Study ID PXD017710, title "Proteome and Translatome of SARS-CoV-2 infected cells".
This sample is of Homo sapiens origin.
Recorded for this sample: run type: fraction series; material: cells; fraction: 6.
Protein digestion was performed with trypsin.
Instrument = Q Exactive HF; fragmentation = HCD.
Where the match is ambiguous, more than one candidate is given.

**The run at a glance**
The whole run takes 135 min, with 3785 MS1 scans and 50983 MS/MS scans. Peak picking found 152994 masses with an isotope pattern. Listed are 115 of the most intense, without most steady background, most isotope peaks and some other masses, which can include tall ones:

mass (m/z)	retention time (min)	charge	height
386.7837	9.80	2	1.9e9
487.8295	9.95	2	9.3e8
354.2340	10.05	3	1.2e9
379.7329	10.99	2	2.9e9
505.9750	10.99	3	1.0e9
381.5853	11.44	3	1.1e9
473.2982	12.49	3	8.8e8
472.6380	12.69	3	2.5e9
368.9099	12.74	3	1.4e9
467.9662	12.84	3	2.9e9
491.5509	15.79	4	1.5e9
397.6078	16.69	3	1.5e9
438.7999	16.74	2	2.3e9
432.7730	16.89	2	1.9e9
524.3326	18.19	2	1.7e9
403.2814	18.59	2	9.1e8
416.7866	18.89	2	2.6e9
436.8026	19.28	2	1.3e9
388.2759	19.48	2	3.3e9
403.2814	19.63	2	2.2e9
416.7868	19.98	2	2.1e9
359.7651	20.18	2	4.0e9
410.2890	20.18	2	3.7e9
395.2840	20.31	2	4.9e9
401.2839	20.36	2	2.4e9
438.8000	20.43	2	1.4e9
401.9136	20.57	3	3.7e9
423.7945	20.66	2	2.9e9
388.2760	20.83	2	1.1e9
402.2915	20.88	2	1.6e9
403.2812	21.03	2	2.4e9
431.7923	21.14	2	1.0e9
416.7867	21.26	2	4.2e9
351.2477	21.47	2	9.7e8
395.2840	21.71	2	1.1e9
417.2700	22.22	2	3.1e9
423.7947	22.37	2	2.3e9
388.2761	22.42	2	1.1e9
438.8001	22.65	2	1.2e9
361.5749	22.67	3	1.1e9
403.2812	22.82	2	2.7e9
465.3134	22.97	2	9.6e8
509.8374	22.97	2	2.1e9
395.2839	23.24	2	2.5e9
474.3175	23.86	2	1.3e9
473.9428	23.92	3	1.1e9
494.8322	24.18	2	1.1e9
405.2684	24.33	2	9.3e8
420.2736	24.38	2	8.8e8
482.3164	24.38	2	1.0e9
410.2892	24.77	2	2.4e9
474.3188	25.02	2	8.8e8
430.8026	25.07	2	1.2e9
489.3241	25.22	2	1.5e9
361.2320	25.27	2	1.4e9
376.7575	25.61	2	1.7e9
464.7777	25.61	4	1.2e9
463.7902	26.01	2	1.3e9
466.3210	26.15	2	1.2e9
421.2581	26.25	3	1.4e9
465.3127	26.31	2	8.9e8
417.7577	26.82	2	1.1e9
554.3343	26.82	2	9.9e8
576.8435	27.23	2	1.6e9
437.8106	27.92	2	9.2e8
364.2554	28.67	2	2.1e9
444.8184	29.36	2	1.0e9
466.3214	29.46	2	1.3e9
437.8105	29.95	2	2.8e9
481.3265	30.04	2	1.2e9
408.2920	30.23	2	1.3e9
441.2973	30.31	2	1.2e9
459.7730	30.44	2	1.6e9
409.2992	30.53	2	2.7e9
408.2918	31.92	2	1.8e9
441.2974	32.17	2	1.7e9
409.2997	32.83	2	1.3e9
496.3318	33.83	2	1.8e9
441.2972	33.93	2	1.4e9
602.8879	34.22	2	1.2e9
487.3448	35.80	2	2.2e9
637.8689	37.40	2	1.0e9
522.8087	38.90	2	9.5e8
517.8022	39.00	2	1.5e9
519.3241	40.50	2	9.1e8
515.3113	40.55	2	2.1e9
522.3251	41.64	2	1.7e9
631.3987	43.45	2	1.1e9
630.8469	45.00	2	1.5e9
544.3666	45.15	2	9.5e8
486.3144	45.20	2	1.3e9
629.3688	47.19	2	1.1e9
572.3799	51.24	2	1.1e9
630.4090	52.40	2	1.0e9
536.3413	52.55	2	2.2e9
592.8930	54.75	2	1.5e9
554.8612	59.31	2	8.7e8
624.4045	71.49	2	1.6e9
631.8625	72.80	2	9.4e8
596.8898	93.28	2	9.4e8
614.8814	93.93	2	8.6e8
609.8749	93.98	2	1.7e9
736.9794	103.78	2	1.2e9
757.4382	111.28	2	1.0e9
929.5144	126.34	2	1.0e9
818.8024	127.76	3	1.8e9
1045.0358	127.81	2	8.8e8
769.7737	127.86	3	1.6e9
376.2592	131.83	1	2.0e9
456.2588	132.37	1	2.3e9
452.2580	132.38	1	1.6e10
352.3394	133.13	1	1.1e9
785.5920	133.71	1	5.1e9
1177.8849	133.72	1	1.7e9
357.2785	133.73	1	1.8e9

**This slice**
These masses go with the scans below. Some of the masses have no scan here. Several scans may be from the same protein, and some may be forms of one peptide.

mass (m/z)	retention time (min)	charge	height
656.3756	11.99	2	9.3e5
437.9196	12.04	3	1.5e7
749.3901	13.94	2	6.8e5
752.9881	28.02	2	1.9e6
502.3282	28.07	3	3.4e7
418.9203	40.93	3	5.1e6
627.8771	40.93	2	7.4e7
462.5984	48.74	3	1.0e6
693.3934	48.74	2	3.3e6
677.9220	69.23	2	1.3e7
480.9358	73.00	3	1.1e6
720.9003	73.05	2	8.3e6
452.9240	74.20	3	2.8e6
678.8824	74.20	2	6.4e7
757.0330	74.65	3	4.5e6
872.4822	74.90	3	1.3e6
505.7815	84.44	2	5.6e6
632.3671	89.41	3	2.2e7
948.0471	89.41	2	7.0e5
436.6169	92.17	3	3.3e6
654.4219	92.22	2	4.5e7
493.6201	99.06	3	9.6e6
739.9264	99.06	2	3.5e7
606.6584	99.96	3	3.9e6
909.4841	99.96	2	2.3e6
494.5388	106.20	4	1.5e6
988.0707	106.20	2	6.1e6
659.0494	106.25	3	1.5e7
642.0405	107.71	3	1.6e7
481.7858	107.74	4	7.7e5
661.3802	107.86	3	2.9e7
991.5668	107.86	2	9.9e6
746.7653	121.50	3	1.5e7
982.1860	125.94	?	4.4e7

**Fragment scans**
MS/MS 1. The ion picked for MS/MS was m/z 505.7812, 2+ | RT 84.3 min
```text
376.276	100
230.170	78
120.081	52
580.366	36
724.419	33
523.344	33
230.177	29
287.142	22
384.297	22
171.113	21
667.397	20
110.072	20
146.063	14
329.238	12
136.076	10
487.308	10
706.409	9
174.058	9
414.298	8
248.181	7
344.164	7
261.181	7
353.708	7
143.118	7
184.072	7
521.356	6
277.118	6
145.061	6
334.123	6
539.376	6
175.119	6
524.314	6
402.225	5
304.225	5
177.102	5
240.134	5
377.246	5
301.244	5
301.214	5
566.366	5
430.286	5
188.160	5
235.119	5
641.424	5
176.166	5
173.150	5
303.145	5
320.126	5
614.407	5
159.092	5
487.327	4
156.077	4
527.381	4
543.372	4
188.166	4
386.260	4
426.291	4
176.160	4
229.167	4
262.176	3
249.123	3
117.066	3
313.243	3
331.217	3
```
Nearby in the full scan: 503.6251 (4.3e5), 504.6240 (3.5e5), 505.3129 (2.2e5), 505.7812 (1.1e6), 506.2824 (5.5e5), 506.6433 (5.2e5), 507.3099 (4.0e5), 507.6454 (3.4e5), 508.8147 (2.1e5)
Fragment ions: 376.276: y1, 523.344: y2, 580.366: y3, 667.397: y4, 724.419: y5, 174.058: b1, 287.142: b2, 344.164: b3, 706.409: y5-H2O, 353.708: y5-H2O²⁺, 146.063: a1, 117.066: int GS-CO, 143.118: int LG-CO, 145.061: int GS, 171.113: int LG, 120.081: immonium F, 230.170: tag ion
Shortlist:
- (ac)-MLGSGFK(tmt) (high)
Source protein: IST1 homolog (IST1, P53990)

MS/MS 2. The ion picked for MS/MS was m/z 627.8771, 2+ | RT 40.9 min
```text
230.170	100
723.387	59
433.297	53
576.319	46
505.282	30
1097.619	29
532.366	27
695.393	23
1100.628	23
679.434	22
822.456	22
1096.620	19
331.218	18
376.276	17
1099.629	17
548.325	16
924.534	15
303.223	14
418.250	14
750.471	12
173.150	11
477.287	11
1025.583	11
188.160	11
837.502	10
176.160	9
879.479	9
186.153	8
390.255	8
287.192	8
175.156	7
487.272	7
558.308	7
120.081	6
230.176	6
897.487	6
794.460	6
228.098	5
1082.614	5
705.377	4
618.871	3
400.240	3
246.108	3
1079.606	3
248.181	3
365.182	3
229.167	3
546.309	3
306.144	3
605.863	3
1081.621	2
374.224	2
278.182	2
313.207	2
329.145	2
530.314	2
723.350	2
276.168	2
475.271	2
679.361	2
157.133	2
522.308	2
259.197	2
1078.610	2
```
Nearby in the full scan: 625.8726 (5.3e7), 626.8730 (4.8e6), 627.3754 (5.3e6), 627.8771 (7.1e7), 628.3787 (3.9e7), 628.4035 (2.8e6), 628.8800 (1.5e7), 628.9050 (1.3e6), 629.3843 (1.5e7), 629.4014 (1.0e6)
Fragment ions: 376.276: y1, 433.297: y2, 532.366: y3, 679.434: y4, 750.471: y5, 837.502: y6, 924.534: y7, 331.218: b1, 418.250: b2, 505.282: b3, 576.319: b4, 723.387: b5, 822.456: b6, 879.479: b7, 400.240: b2-H2O, 487.272: b3-H2O, 558.308: b4-H2O, 705.377: b5-H2O, 303.223: a1, 390.255: a2, 477.287: a3, 548.325: a4, 695.393: a5, 794.460: a6, 618.871: precursor-H2O²⁺, 228.098: int SSA-H2O, 246.108: int SSA, 306.144: int SAF, 120.081: immonium F, 230.170: tag ion
Shortlist:
- (tmt)-TSSAFVGK(tmt) (high)
Source protein: 26S proteasome non-ATPase regulatory subunit 1 (PSMD1, Q99460)

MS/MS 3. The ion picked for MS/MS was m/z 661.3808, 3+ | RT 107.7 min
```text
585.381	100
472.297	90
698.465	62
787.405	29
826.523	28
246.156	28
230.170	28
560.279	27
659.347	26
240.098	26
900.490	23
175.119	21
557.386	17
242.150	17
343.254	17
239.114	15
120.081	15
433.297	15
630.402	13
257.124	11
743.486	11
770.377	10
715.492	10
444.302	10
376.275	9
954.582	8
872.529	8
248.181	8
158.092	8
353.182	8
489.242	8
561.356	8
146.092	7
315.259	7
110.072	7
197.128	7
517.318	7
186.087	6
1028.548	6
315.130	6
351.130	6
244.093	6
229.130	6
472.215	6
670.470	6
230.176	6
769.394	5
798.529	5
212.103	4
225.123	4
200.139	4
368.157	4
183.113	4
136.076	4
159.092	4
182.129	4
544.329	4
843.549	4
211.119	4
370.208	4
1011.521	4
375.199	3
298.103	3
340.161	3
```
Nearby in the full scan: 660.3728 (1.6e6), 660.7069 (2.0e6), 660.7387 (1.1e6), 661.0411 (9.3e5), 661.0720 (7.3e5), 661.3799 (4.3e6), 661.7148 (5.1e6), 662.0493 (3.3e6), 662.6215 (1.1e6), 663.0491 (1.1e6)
Fragment ions: 175.119: y1, 246.156: y2, 375.199: y3, 489.242: y4, 560.279: y5, 659.347: y6, 787.405: y7, 900.490: y8, 1028.548: y9, 343.254: b1, 472.297: b2, 585.381: b3, 698.465: b4, 826.523: b5, 954.582: b6, 158.092: y1-NH3, 229.130: y2-NH3, 472.215: y4-NH3, 769.394: y7-H2O, 770.377: y7-NH3, 1011.521: y9-NH3, 315.259: a1, 444.302: a2, 557.386: a3, 670.470: a4, 798.529: a5, 186.087: int AN, 242.150: int LQ, 244.093: int NE, 257.124: int QQ, 315.130: int ANE, 370.208: int LQQ, 230.170: tag ion
Shortlist:
- (tmt)-LEILQQQLQVANEAR (high)
Source protein: Nuclear mitotic apparatus protein 1 (NUMA1, Q14980)

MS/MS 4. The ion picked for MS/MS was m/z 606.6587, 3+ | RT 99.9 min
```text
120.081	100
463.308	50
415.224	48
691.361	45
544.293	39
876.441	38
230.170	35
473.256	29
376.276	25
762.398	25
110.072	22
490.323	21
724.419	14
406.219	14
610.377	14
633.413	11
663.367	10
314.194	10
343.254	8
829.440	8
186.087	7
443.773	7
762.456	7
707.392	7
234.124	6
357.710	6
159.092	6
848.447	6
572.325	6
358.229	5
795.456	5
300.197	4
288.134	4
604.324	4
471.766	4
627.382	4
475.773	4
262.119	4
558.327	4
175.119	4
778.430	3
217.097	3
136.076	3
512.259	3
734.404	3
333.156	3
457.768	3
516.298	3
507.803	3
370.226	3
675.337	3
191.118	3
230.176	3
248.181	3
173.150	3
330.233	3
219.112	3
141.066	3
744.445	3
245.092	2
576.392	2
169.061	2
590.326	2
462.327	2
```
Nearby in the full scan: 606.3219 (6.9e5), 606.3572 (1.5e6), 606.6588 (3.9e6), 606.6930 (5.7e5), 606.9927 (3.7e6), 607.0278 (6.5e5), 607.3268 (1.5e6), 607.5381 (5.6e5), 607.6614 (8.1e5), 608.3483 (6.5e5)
Fragment ions: 376.276: y1, 463.308: y2, 610.377: y3, 724.419: y4, 795.456: y5, 471.766: y6²⁺, 358.229: b1, 473.256: b2, 544.293: b3, 691.361: b4, 762.398: b5, 876.441: b6, 707.392: y4-NH3, 778.430: y5-NH3, 330.233: a1, 516.298: a3, 663.367: a4, 734.404: a5, 848.447: a6, 186.087: int AN, 191.118: int AF-CO, 219.112: int AF, 234.124: int NF-CO, 262.119: int NF, 333.156: int FAN, 120.081: immonium F, 230.170: tag ion
Shortlist:
- (tmt)-QDAFANFANFSK(tmt) (high)
Source protein: Clathrin interactor 1 (CLINT1, Q14677)

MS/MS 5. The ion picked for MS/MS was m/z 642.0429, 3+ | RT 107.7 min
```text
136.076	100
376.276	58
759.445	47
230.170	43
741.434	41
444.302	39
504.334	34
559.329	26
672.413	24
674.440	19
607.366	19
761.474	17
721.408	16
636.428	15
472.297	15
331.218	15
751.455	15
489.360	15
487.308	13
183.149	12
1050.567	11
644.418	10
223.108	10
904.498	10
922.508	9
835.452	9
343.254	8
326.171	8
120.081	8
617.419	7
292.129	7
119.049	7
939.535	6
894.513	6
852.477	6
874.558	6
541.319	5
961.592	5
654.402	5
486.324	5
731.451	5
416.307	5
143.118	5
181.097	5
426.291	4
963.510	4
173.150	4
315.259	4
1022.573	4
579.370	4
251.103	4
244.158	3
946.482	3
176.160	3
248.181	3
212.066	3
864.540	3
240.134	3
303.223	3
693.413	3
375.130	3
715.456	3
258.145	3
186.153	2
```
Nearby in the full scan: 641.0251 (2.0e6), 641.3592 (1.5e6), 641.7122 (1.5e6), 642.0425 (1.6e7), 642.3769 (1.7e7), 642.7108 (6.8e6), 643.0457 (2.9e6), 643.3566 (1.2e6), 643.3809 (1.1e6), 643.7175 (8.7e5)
Fragment ions: 376.276: y1, 504.334: y2, 617.419: y3, 674.440: y4, 761.474: y5, 874.558: y6, 343.254: b1, 472.297: b2, 559.329: b3, 672.413: b4, 759.445: b5, 922.508: b6, 1050.567: b7, 486.324: y2-H2O, 487.308: y2-NH3, 244.158: y2-NH3²⁺, 541.319: b3-H2O, 654.402: b4-H2O, 741.434: b5-H2O, 904.498: b6-H2O, 315.259: a1, 444.302: a2, 644.418: a4, 731.451: a5, 894.513: a6, 1022.573: a7, 223.108: int SY-CO, 240.134: int LSG-H2O, 251.103: int SY, 258.145: int LSG, 292.129: int YQ, 136.076: immonium Y, 230.170: tag ion
Shortlist:
- (tmt)-LESLSYQLSGLQK(tmt) (high)
Source protein: Lamin-B2 (LMNB2, Q03252)
Further peaks fit a co-eluting peptide: (tmt)-TLYNNQPIDFLK(tmt), charge 3, m/z 642.04; its peaks: 489.360: y2, 607.366: b3, 636.428: y3, 721.408: b4, 751.455: y4, 835.452: b5, 864.540: y5, 961.592: y6, 963.510: b6

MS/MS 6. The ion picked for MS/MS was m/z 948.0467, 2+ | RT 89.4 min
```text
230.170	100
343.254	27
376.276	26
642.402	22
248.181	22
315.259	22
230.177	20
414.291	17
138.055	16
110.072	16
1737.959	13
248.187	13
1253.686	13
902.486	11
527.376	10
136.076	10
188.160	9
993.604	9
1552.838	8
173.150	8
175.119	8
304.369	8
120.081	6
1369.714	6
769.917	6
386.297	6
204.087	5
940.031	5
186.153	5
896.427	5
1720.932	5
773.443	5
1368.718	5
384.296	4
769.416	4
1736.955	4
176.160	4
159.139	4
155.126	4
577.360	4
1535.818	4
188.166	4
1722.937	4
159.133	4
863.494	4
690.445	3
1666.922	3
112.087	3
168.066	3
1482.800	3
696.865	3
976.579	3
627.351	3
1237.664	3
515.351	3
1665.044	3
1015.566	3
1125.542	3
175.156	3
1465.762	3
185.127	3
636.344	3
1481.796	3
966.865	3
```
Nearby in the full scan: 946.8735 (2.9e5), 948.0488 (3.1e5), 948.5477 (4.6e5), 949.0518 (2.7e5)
Fragment ions: 376.276: y1, 993.604: y6, 1253.686: y8, 627.351: y8²⁺, 1368.718: y9, 1481.796: y10, 1552.838: y11, 343.254: b1, 414.291: b2, 527.376: b3, 642.402: b4, 773.443: b5, 902.486: b6, 1015.566: b7, 515.351: y2-NH3, 863.494: y5-NH3, 976.579: y6-NH3, 1535.818: y11-NH3, 315.259: a1, 386.297: a2, 112.087: immonium R-NH3, 136.076: immonium Y, 230.170: tag ion, 1369.714: y9+i, 1482.800: y10+i
Shortlist:
- (tmt)-LALDMEINAYRK(tmt) (high)
Source protein: Lamin-B2 (LMNB2, Q03252)

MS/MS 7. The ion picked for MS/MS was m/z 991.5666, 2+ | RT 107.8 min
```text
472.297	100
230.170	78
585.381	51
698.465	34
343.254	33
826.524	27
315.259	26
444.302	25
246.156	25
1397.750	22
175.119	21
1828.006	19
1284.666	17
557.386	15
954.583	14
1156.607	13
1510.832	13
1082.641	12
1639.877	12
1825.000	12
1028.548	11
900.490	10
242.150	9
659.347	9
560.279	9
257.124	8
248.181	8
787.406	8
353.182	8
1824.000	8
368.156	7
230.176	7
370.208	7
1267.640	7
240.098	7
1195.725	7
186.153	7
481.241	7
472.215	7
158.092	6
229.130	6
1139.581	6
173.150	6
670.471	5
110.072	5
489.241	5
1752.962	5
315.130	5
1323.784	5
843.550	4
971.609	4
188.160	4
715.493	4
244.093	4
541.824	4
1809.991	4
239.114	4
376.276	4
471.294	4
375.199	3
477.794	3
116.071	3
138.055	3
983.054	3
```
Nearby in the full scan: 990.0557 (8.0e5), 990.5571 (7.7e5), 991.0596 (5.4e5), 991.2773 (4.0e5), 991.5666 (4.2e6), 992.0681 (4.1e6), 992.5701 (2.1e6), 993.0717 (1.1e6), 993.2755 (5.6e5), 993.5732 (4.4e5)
Same neutral mass as scan 3, at another charge and at about the same time. Shared peaks include scan 3's y2, y3, y4, y5, y6, y7, y8 and y9.
Fragment ions: 175.119: y1, 246.156: y2, 375.199: y3, 489.241: y4, 560.279: y5, 659.347: y6, 787.406: y7, 900.490: y8, 1028.548: y9, 1156.607: y10, 1284.666: y11, 1397.750: y12, 1510.832: y13, 1639.877: y14, 343.254: b1, 472.297: b2, 585.381: b3, 698.465: b4, 826.524: b5, 954.583: b6, 1082.641: b7, 1195.725: b8, 1323.784: b9, 158.092: y1-NH3, 229.130: y2-NH3, 472.215: y4-NH3, 1139.581: y10-NH3, 1267.640: y11-NH3, 315.259: a1, 444.302: a2, 557.386: a3, 670.471: a4, 983.054: precursor-NH3²⁺, 242.150: int LQ, 244.093: int NE, 257.124: int QQ, 315.130: int ANE, 370.208: int LQQ, 230.170: tag ion
Shortlist:
- (tmt)-LEILQQQLQVANEAR (high)
Source protein: Nuclear mitotic apparatus protein 1 (NUMA1, Q14980)

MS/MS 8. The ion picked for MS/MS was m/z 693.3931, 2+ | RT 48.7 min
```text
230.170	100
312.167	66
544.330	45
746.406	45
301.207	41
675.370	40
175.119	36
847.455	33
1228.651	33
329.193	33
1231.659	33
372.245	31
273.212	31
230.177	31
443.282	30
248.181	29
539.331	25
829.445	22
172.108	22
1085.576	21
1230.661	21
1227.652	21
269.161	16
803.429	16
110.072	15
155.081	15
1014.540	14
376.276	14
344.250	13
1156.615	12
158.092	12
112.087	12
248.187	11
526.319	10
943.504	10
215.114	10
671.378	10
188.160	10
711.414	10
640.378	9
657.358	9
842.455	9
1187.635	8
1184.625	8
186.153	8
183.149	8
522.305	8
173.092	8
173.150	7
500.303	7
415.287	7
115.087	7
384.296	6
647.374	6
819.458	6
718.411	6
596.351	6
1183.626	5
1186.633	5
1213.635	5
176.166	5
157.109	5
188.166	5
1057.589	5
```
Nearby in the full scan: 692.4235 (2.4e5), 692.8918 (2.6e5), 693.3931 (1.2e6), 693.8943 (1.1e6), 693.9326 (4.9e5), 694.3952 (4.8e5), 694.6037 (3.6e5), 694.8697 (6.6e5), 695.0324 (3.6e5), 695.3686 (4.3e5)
Fragment ions: 175.119: y1, 329.193: y3, 539.331: y5, 640.378: y6, 711.414: y7, 842.455: y8, 943.504: y9, 1014.540: y10, 1085.576: y11, 301.207: b1, 372.245: b2, 443.282: b3, 544.330: b4, 675.370: b5, 746.406: b6, 847.455: b7, 1057.589: b9, 157.109: y1-H2O, 158.092: y1-NH3, 215.114: y2-NH3, 312.167: y3-NH3, 522.305: y5-NH3, 526.319: b4-H2O, 657.358: b5-H2O, 829.445: b7-H2O, 273.212: a1, 344.250: a2, 415.287: a3, 647.374: a5, 718.411: a6, 819.458: a7, 155.081: int PG, 173.092: int AT, 112.087: immonium R-NH3, 230.170: tag ion
Shortlist:
- (tmt)-AAATMATPLPGR (high)
Source protein: Lamin-B2 (LMNB2, Q03252)

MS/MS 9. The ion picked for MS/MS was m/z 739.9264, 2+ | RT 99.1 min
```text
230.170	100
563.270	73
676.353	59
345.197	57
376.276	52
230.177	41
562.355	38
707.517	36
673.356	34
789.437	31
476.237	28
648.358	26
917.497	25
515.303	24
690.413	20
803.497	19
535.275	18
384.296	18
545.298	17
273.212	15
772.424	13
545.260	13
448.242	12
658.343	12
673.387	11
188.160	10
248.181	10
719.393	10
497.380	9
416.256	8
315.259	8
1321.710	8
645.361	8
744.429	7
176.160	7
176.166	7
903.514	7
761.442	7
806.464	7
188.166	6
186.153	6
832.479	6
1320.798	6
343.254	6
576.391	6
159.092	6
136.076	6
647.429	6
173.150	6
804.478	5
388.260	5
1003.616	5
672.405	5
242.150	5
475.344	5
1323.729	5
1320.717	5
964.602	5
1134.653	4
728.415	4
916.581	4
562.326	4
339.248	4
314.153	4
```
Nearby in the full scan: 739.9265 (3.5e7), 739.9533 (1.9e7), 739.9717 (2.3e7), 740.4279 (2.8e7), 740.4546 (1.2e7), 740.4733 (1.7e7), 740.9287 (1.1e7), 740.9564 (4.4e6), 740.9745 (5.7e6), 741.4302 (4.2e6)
Fragment ions: 376.276: y1, 562.355: y2, 690.413: y3, 803.497: y4, 916.581: y5, 1003.616: y6, 1134.653: y7, 345.197: b1, 476.237: b2, 563.270: b3, 676.353: b4, 789.437: b5, 917.497: b6, 672.405: y3-H2O, 673.387: y3-NH3, 545.260: b3-H2O, 658.343: b4-H2O, 448.242: a2, 535.275: a3, 648.358: a4, 761.442: a5, 242.150: int IQ, 159.092: immonium W, 230.170: tag ion
Shortlist:
- (tmt)-DMSIIQWK(tmt) (high)
Source protein: Echinoderm microtubule-associated protein-like 4 (EML4, Q9HC35)

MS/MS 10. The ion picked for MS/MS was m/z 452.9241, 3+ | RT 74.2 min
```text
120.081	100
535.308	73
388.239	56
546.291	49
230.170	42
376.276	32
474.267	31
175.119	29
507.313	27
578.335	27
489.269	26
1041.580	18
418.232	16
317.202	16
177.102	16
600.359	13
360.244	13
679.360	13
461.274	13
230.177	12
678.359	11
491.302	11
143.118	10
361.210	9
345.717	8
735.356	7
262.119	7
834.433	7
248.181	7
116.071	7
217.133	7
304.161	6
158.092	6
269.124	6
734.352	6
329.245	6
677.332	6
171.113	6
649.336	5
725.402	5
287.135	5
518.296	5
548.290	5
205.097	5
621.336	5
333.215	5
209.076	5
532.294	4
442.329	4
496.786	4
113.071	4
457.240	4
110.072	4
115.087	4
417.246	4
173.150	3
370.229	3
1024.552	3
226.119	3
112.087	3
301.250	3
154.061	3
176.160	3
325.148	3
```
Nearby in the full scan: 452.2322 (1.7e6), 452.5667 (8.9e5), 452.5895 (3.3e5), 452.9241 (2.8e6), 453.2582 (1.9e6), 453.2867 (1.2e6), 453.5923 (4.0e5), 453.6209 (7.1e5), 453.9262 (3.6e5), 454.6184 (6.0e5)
Fragment ions: 376.276: y1, 491.302: y2, 578.335: y3, 725.402: y4, 317.202: b1, 388.239: b2, 535.308: b3, 370.229: b2-H2O, 360.244: a2, 507.313: a3, 120.081: immonium F, 230.170: tag ion
Shortlist:
- (tmt)-SAFPFSDK(tmt) (high)
Source protein: Clathrin interactor 1 (CLINT1, Q14677)
Further peaks fit a co-eluting peptide: (tmt)-MGAGMGFGLER, charge 3, m/z 452.23; its peaks: 175.119: y1, 304.161: y2, 417.246: y3, 418.232: b2, 474.267: y4, 489.269: b3, 546.291: b4, 621.336: y5, 677.332: b5, 678.359: y6, 734.352: b6

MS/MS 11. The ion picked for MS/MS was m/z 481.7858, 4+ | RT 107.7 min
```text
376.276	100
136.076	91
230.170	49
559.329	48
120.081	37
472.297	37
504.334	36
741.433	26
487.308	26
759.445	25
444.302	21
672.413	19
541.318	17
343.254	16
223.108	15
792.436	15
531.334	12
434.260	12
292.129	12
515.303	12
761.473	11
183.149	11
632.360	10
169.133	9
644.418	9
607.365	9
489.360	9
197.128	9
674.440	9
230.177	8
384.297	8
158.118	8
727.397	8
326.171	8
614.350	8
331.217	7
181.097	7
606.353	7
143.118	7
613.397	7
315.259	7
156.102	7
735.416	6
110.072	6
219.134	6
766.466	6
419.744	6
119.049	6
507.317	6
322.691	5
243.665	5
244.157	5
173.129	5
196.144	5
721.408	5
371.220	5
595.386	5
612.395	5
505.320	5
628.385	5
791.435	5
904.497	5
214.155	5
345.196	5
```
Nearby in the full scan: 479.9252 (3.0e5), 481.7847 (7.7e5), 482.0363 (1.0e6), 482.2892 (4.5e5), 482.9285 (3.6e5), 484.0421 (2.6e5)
Same neutral mass as scan 5, at another charge and at about the same time. The peaks in common include scan 5's b2, b3, b4, b5, y1, y2, y4 and y5.
Fragment ions: 376.276: y1, 504.334: y2, 674.440: y4, 761.473: y5, 791.435: y12²⁺, 343.254: b1, 472.297: b2, 559.329: b3, 672.413: b4, 759.445: b5, 487.308: y2-NH3, 244.157: y2-NH3²⁺, 541.318: b3-H2O, 741.433: b5-H2O, 904.497: b6-H2O, 315.259: a1, 444.302: a2, 531.334: a3, 644.418: a4, 292.129: int YQ, 136.076: immonium Y, 230.170: tag ion
Shortlist:
- (tmt)-LESLSYQLSGLQK(tmt) (high)
Source protein: Lamin-B2 (LMNB2, Q03252)

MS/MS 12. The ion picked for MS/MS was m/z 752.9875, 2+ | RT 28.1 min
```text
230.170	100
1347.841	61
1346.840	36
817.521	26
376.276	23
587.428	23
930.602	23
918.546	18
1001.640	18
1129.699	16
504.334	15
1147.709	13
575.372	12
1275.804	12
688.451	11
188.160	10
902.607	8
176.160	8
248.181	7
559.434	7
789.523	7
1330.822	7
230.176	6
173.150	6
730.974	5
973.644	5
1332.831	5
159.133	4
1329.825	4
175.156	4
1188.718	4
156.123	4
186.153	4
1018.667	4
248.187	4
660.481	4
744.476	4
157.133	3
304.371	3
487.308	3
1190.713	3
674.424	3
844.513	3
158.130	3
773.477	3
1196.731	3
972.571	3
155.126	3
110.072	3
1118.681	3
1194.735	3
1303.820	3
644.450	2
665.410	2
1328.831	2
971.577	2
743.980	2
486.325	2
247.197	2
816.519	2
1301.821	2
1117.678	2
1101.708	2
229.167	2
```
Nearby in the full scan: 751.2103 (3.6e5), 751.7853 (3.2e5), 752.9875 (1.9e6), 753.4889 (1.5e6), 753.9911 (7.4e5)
Fragment ions: 376.276: y1, 504.334: y2, 575.372: y3, 688.451: y4, 918.546: y6, 587.428: b1, 817.521: b3, 930.602: b4, 1001.640: b5, 1129.699: b6, 486.325: y2-H2O, 487.308: y2-NH3, 559.434: a1, 660.481: a2, 789.523: a3, 902.607: a4, 973.644: a5, 1101.708: a6, 743.980: precursor-H2O²⁺, 744.476: precursor-NH3²⁺, 230.170: tag ion
Shortlist:
- (tmt)-K(tmt)TELAQK(tmt) (high)
Source protein: IST1 homolog (IST1, P53990) (or a close relative)

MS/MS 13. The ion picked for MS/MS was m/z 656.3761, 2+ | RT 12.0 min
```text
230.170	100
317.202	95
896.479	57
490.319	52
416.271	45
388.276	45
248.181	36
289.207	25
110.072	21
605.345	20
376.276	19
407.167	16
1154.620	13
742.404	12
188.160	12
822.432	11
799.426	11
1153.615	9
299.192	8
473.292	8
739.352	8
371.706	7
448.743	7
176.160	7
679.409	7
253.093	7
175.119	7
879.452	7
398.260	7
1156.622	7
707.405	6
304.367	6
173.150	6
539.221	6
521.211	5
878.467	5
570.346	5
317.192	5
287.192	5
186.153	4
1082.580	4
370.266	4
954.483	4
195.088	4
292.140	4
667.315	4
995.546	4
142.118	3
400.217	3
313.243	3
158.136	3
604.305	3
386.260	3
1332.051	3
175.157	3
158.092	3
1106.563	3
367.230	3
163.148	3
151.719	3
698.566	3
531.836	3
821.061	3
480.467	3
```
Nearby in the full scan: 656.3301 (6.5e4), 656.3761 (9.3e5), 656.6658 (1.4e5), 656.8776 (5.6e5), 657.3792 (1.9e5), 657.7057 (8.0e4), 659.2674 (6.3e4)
Fragment ions: 376.276: y1, 490.319: y2, 605.345: y3, 742.404: y4, 371.706: y4²⁺, 799.426: y5, 400.217: y5²⁺, 896.479: y6, 448.743: y6²⁺, 995.546: y7, 317.202: b1, 416.271: b2, 570.346: b4, 707.405: b5, 822.432: b6, 473.292: y2-NH3, 878.467: y6-H2O, 879.452: y6-NH3, 398.260: b2-H2O, 289.207: a1, 388.276: a2, 679.409: a5, 195.088: int GH, 253.093: int HD, 292.140: int PGH, 407.167: int PGHD, 521.211: int PGHDN, 110.072: immonium H, 230.170: tag ion
Shortlist:
- (tmt)-SVPGHDNK(tmt) (high)
Source protein: Interleukin-18 (IL18, Q14116)

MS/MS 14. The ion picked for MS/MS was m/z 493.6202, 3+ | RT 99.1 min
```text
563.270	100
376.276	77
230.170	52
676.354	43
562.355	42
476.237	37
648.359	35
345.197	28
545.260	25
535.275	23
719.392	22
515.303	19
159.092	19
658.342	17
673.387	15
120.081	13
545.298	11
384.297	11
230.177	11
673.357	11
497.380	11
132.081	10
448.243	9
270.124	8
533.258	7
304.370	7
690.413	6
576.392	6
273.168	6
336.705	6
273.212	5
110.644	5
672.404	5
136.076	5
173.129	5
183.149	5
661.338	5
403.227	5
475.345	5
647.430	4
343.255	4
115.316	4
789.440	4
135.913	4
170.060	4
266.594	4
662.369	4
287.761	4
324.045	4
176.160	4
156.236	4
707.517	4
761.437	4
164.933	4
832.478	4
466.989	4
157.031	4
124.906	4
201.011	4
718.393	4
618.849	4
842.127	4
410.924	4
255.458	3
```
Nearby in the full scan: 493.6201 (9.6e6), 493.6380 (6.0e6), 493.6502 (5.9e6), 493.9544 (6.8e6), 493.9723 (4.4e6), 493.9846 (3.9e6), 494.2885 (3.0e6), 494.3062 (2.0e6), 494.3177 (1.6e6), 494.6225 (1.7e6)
The same neutral mass as scan 9, in a different charge state and at about the same time. Shared peaks include scan 9's b1, b2, b3, b4, b5, y1, y2 and y3.
Fragment ions: 376.276: y1, 562.355: y2, 690.413: y3, 345.197: b1, 476.237: b2, 563.270: b3, 676.354: b4, 789.440: b5, 273.168: y2-NH3²⁺, 672.404: y3-H2O, 673.387: y3-NH3, 545.260: b3-H2O, 658.342: b4-H2O, 448.243: a2, 535.275: a3, 648.359: a4, 761.437: a5, 159.092: immonium W, 230.170: tag ion
Shortlist:
- (tmt)-DMSIIQWK(tmt) (high)
Source protein: Echinoderm microtubule-associated protein-like 4 (EML4, Q9HC35)

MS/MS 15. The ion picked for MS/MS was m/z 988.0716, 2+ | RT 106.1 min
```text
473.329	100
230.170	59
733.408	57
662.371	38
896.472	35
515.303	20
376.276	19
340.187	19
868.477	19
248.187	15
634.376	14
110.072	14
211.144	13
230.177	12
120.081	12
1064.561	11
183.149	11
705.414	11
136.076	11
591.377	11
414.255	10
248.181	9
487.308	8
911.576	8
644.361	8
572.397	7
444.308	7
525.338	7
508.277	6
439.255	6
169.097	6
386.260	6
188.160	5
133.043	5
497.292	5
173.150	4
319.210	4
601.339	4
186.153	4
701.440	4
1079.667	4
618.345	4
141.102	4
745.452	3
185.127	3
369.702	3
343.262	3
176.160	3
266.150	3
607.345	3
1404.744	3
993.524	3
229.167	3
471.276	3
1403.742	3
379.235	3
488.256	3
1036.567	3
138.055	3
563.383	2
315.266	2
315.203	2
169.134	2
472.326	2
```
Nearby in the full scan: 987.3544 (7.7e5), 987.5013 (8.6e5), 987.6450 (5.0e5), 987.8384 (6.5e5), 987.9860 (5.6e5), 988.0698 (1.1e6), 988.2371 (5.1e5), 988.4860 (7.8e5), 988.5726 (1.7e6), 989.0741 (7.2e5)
Fragment ions: 376.276: y1, 473.329: y2, 572.397: y3, 701.440: y4, 911.576: y6, 1079.667: y8, 414.255: b2, 515.303: b3, 662.371: b4, 733.408: b5, 896.472: b6, 993.524: b7, 1064.561: b8, 1403.742: b11, 497.292: b3-H2O, 644.361: b4-H2O, 386.260: a2, 487.308: a3, 634.376: a4, 705.414: a5, 868.477: a6, 1036.567: a8, 141.102: int PA-CO, 169.097: int PA, 183.149: int PL-CO, 211.144: int PL, 266.150: int PAP, 340.187: int PLE, 379.235: int PAPL, 439.255: int PLEV, 508.277: int PAPLE, 607.345: int PAPLEV, 120.081: immonium F, 136.076: immonium Y, 230.170: tag ion, 1404.744: b11+i
Shortlist:
- (tmt)-PSTFAYPAPLEVPK(tmt) (high)
Source protein: 26S proteasome non-ATPase regulatory subunit 1 (PSMD1, Q99460)

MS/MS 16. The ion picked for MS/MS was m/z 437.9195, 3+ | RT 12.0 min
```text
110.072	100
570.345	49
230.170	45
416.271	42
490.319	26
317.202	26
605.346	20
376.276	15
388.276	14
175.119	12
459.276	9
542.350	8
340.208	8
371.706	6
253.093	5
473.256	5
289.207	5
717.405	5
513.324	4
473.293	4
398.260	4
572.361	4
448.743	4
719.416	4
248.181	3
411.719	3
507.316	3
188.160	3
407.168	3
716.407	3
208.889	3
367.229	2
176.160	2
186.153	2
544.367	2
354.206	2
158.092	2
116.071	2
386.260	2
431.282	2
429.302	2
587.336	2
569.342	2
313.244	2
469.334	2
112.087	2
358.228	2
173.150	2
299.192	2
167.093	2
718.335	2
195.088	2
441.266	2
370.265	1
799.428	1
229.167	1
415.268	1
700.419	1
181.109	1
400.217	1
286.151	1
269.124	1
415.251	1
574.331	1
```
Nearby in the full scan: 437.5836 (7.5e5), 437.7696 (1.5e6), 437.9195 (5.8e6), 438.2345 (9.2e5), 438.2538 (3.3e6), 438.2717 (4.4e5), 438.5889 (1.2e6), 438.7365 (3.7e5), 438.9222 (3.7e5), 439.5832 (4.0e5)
The same neutral mass as scan 13, in a different charge state and at about the same time. Shared peaks include that scan's b4, y1, y2, y3, y4²⁺, y5, y5²⁺ and y6²⁺.
Fragment ions: 376.276: y1, 490.319: y2, 605.346: y3, 371.706: y4²⁺, 799.428: y5, 400.217: y5²⁺, 448.743: y6²⁺, 317.202: b1, 416.271: b2, 513.324: b3, 570.345: b4, 354.206: b5²⁺, 411.719: b6²⁺, 473.293: y2-NH3, 587.336: y3-H2O, 398.260: b2-H2O, 289.207: a1, 388.276: a2, 542.350: a4, 167.093: int GH-CO, 195.088: int GH, 253.093: int HD, 407.168: int PGHD, 110.072: immonium H, 230.170: tag ion
Shortlist:
- (tmt)-SVPGHDNK(tmt) (high)
Source protein: Interleukin-18 (IL18, Q14116)

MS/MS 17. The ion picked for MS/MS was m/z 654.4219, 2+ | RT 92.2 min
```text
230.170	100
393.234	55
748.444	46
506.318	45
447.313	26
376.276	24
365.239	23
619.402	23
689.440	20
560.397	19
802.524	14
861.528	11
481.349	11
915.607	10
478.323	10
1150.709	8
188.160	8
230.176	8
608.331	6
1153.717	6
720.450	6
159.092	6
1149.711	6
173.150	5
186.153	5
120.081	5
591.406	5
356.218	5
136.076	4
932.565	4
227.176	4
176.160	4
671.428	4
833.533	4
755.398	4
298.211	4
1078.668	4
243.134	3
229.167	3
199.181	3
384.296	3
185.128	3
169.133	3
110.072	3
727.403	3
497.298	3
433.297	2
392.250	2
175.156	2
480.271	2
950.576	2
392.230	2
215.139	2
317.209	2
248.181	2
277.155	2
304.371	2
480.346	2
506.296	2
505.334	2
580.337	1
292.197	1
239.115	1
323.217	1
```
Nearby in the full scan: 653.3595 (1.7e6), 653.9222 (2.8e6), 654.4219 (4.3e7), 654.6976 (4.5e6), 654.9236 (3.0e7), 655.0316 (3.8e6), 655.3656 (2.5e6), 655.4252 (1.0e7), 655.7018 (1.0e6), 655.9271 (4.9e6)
Fragment ions: 376.276: y1, 447.313: y2, 560.397: y3, 689.440: y4, 802.524: y5, 915.607: y6, 393.234: b1, 506.318: b2, 619.402: b3, 748.444: b4, 861.528: b5, 932.565: b6, 671.428: y4-H2O, 365.239: a1, 478.323: a2, 591.406: a3, 720.450: a4, 833.533: a5, 185.128: int IA, 199.181: int LI-CO, 215.139: int IE-CO, 227.176: int LI, 243.134: int IE, 356.218: int LIE, 136.076: immonium Y, 230.170: tag ion
Shortlist:
- (tmt)-YLIEIAK(tmt) (high)
Source protein: IST1 homolog (IST1, P53990)

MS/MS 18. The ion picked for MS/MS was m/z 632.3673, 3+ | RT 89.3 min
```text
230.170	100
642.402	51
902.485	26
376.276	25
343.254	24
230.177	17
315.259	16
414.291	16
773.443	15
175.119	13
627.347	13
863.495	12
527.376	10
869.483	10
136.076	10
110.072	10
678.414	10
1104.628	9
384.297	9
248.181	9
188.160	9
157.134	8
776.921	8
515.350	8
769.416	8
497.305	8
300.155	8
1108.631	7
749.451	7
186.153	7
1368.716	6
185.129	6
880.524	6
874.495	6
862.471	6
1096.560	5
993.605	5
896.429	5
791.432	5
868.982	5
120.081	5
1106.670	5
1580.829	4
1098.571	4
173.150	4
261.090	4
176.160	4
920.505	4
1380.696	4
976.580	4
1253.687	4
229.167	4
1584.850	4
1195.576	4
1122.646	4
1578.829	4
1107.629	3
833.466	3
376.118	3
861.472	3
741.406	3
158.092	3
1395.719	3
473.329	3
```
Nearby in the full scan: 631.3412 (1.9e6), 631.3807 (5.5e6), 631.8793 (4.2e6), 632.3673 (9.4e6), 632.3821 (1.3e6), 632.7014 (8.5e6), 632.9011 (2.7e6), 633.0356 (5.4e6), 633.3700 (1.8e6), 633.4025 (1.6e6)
The same neutral mass as scan 6, at another charge and at about the same time. Recurring here: scan 6's b4, b5, b6, y1, y6, y8, y8²⁺ and y9.
Fragment ions: 376.276: y1, 880.524: y5, 993.605: y6, 497.305: y6²⁺, 1122.646: y7, 1253.687: y8, 627.347: y8²⁺, 1368.716: y9, 741.406: y10²⁺, 776.921: y11²⁺, 343.254: b1, 414.291: b2, 527.376: b3, 642.402: b4, 773.443: b5, 902.485: b6, 515.350: y2-NH3, 678.414: y3-NH3, 749.451: y4-NH3, 863.495: y5-NH3, 976.580: y6-NH3, 1104.628: y7-H2O, 315.259: a1, 874.495: a6, 157.134: int AL-CO, 185.129: int AL, 261.090: int ME, 300.155: int ALD, 376.118: int DME, 136.076: immonium Y, 230.170: tag ion
Shortlist:
- (tmt)-LALDMEINAYRK(tmt) (high)
Source protein: Lamin-B2 (LMNB2, Q03252)

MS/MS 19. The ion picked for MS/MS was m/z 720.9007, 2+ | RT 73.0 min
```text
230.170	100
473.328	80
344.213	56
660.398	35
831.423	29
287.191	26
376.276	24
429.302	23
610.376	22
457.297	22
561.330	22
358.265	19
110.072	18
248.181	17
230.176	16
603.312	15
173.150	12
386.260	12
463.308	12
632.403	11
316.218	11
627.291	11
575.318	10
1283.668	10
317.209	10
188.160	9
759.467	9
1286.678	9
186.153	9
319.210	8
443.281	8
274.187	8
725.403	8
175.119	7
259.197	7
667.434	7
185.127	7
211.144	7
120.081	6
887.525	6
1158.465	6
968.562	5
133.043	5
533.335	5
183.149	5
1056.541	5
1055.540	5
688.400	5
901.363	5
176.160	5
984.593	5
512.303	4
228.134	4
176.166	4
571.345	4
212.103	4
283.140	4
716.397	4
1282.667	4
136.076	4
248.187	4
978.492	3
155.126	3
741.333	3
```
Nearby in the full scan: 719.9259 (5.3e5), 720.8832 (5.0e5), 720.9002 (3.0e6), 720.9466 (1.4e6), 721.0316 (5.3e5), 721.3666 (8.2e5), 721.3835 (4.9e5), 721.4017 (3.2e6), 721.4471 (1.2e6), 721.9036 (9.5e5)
Fragment ions: 376.276: y1, 463.308: y2, 610.376: y3, 725.403: y4, 1055.540: y7, 287.191: b1, 386.260: b2, 443.281: b3, 603.312: b4, 716.397: b5, 831.423: b6, 978.492: b7, 259.197: a1, 358.265: a2, 575.318: a4, 688.400: a5, 120.081: immonium F, 133.043: immonium C(cam), 230.170: tag ion, 1056.541: y7+i
Shortlist:
- (tmt)-GVGC(cam)LDFSK(tmt) (high)
Source protein: Echinoderm microtubule-associated protein-like 4 (EML4, Q9HC35)

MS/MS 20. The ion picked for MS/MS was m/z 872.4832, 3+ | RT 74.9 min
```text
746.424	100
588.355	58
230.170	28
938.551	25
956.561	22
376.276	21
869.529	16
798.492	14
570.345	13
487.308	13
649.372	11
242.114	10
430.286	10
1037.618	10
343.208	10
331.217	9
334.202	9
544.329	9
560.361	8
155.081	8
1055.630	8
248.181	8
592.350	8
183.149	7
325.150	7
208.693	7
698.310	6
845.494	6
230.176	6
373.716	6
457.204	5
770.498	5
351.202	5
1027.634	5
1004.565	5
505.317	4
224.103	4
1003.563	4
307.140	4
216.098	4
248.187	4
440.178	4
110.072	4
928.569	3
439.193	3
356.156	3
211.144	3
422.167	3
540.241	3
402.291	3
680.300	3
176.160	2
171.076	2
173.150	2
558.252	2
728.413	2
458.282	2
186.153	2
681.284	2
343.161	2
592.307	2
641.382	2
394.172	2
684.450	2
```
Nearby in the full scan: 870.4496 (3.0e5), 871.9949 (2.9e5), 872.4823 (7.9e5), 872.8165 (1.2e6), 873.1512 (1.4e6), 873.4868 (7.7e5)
Fragment ions: 376.276: y1, 505.317: y2, 592.350: y3, 649.372: y4, 746.424: y5, 373.716: y5²⁺, 845.494: y6, 1003.563: y8, 331.217: b1, 430.286: b2, 487.308: b3, 588.355: b4, 798.492: b6, 869.529: b7, 956.561: b8, 1055.630: b9, 728.413: y5-H2O, 570.345: b4-H2O, 938.551: b8-H2O, 1037.618: b9-H2O, 402.291: a2, 560.361: a4, 770.498: a6, 928.569: a8, 1027.634: a9, 155.081: int PG, 183.149: int PI-CO, 211.144: int PI, 216.098: int TN, 224.103: int PGS-H2O, 242.114: int PGS, 343.161: int PGST, 457.204: int PGSTN, 558.252: int PGSTNT, 230.170: tag ion, 1004.565: y8+i
Shortlist:
- (tmt)-TVGTPIASVPGSTNTGTVPGSEK(tmt) (high)
Source protein: 26S proteasome non-ATPase regulatory subunit 1 (PSMD1, Q99460)

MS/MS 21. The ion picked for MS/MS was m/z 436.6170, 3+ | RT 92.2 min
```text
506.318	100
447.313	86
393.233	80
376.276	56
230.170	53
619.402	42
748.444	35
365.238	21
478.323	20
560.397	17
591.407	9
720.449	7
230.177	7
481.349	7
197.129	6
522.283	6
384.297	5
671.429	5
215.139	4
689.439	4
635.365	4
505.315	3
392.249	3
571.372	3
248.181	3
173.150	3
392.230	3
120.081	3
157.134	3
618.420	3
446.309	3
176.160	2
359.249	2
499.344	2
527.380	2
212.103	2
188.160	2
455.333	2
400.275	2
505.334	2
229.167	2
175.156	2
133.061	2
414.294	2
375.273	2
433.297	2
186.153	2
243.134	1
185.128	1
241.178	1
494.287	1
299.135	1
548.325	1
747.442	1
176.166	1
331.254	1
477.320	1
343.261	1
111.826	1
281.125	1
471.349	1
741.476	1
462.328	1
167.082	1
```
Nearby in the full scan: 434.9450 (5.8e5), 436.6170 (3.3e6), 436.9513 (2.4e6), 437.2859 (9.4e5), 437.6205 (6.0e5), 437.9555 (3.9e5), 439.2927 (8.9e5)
Same neutral mass as scan 17, in a different charge state and at about the same time. Recurring here: scan 17's b1, b2, b3, b4, y1, y2, y3 and y4.
Fragment ions: 376.276: y1, 447.313: y2, 560.397: y3, 689.439: y4, 393.233: b1, 506.318: b2, 619.402: b3, 748.444: b4, 359.249: y1-NH3, 671.429: y4-H2O, 365.238: a1, 478.323: a2, 591.407: a3, 720.449: a4, 157.134: int IA-CO, 185.128: int IA, 215.139: int IE-CO, 243.134: int IE, 230.170: tag ion
Shortlist:
- (tmt)-YLIEIAK(tmt) (high)
Source protein: IST1 homolog (IST1, P53990)

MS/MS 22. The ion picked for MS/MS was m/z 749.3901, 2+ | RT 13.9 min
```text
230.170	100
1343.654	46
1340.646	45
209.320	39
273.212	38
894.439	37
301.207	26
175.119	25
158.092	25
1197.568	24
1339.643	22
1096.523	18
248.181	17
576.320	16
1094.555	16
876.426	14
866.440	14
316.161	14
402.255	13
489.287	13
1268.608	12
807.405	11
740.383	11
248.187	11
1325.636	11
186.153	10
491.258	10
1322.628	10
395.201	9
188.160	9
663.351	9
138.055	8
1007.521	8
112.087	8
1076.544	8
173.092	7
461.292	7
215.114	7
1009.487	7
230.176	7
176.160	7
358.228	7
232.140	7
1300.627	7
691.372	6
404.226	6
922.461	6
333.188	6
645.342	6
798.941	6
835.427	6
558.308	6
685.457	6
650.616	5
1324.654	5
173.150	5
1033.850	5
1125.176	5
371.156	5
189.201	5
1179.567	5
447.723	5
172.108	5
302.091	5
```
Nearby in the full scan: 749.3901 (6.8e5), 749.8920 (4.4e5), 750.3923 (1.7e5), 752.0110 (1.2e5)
Fragment ions: 175.119: y1, 232.140: y2, 333.188: y3, 404.226: y4, 491.258: y5, 691.372: y7, 835.427: y9, 922.461: y10, 1009.487: y11, 1096.523: y12, 1197.568: y13, 301.207: b1, 402.255: b2, 489.287: b3, 576.320: b4, 663.351: b5, 807.405: b7, 894.439: b8, 1007.521: b9, 1094.555: b10, 158.092: y1-NH3, 215.114: y2-NH3, 316.161: y3-NH3, 1179.567: y13-H2O, 558.308: b4-H2O, 645.342: b5-H2O, 876.426: b8-H2O, 1076.544: b10-H2O, 273.212: a1, 461.292: a3, 866.440: a8, 740.383: precursor-H2O²⁺, 173.092: int AT, 112.087: immonium R-NH3, 230.170: tag ion
Shortlist:
- (tmt)-ATSSSSGSLSATGR (high)
Source protein: Lamin-B2 (LMNB2, Q03252)

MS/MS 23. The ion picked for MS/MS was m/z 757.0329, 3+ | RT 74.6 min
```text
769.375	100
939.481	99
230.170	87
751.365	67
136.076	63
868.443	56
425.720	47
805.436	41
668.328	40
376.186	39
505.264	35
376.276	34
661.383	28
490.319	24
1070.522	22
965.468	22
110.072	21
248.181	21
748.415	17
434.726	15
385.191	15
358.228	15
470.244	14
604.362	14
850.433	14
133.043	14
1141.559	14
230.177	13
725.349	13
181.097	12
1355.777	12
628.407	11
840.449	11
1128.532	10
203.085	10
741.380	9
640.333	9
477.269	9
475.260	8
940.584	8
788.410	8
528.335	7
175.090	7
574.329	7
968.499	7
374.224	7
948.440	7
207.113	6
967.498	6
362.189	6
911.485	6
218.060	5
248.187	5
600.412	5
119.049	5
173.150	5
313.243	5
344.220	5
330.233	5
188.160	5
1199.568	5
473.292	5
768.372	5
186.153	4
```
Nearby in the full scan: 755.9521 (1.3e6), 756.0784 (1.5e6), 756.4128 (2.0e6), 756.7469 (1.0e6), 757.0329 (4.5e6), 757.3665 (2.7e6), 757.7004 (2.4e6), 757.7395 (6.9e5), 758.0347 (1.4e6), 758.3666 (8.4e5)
Fragment ions: 376.276: y1, 490.319: y2, 604.362: y3, 661.383: y4, 748.415: y5, 805.436: y6, 965.468: y7, 1128.532: y8, 1199.568: y9, 948.440: y15²⁺, 374.224: b2, 505.264: b3, 668.328: b4, 769.375: b5, 868.443: b6, 939.481: b7, 1070.522: b8, 1141.559: b9, 473.292: y2-NH3, 788.410: y6-NH3, 850.433: b6-H2O, 477.269: a3, 640.333: a4, 741.380: a5, 840.449: a6, 911.485: a7, 175.090: int AM-CO, 203.085: int AM, 218.060: int C(cam)G, 133.043: immonium C(cam), 136.076: immonium Y, 230.170: tag ion
Shortlist:
- (tmt)-SGMYTVAMAYC(cam)GSGNNK(tmt) (high)
Source protein: 26S proteasome non-ATPase regulatory subunit 1 (PSMD1, Q99460)

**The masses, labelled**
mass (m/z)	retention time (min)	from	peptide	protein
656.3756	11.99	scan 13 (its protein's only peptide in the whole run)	(tmt)-SVPGHDNK(tmt)	IL18 (rests on one peptide)
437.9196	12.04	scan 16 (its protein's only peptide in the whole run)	(tmt)-SVPGHDNK(tmt)	IL18 (rests on one peptide)
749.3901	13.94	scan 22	(tmt)-ATSSSSGSLSATGR	LMNB2
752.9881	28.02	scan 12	(tmt)-K(tmt)TELAQK(tmt)	IST1 (or a close relative)
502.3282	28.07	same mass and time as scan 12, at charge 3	(tmt)-K(tmt)TELAQK(tmt)	IST1 (or a close relative)
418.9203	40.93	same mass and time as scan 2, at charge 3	(tmt)-TSSAFVGK(tmt)	PSMD1
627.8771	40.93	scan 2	(tmt)-TSSAFVGK(tmt)	PSMD1
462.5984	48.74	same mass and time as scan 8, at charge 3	(tmt)-AAATMATPLPGR	LMNB2
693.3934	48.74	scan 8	(tmt)-AAATMATPLPGR	LMNB2
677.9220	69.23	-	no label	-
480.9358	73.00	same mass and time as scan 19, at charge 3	(tmt)-GVGC(cam)LDFSK(tmt)	EML4
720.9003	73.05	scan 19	(tmt)-GVGC(cam)LDFSK(tmt)	EML4
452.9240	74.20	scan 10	(tmt)-SAFPFSDK(tmt)	CLINT1
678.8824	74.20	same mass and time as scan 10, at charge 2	(tmt)-SAFPFSDK(tmt)	CLINT1
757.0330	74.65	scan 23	(tmt)-SGMYTVAMAYC(cam)GSGNNK(tmt)	PSMD1
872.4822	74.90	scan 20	(tmt)-TVGTPIASVPGSTNTGTVPGSEK(tmt)	PSMD1
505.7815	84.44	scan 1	(ac)-MLGSGFK(tmt)	IST1
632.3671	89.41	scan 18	(tmt)-LALDMEINAYRK(tmt)	LMNB2
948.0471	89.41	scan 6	(tmt)-LALDMEINAYRK(tmt)	LMNB2
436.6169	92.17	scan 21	(tmt)-YLIEIAK(tmt)	IST1
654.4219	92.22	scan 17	(tmt)-YLIEIAK(tmt)	IST1
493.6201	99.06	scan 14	(tmt)-DMSIIQWK(tmt)	EML4
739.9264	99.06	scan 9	(tmt)-DMSIIQWK(tmt)	EML4
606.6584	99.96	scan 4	(tmt)-QDAFANFANFSK(tmt)	CLINT1
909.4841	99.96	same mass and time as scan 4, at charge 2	(tmt)-QDAFANFANFSK(tmt)	CLINT1
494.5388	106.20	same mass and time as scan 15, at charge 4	(tmt)-PSTFAYPAPLEVPK(tmt)	PSMD1
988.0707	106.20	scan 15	(tmt)-PSTFAYPAPLEVPK(tmt)	PSMD1
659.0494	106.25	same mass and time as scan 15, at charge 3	(tmt)-PSTFAYPAPLEVPK(tmt)	PSMD1
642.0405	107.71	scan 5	(tmt)-LESLSYQLSGLQK(tmt)	LMNB2
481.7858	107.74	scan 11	(tmt)-LESLSYQLSGLQK(tmt)	LMNB2
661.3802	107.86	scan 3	(tmt)-LEILQQQLQVANEAR	NUMA1
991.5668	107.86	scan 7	(tmt)-LEILQQQLQVANEAR	NUMA1
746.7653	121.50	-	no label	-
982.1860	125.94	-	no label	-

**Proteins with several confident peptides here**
- Scans 1, 12, 17 and 21: 3 peptides of IST1 homolog (IST1, P53990). These scans cover residues 1-7, 29-35 and 165-171 of its 364 residues. 1 of the peptides could also come from a close relative.
- Scans 2, 15, 20 and 23: 4 peptides of 26S proteasome non-ATPase regulatory subunit 1 (PSMD1, Q99460). These scans cover residues 270-292, 303-310, 581-597 and 808-821 of its 953 residues.
- Scans 4 and 10: 2 peptides of Clathrin interactor 1 (CLINT1, Q14677). These scans cover residues 193-200 and 614-625 of its 625 residues.
- Scans 5, 6, 8, 11, 18 and 22: 4 peptides of Lamin-B2 (LMNB2, Q03252). These scans cover residues 17-28, 314-326, 382-393 and 417-430 of its 620 residues.
- Scans 9, 14 and 19: 2 peptides of Echinoderm microtubule-associated protein-like 4 (EML4, Q9HC35). These scans cover residues 365-373 and 856-863 of its 981 residues.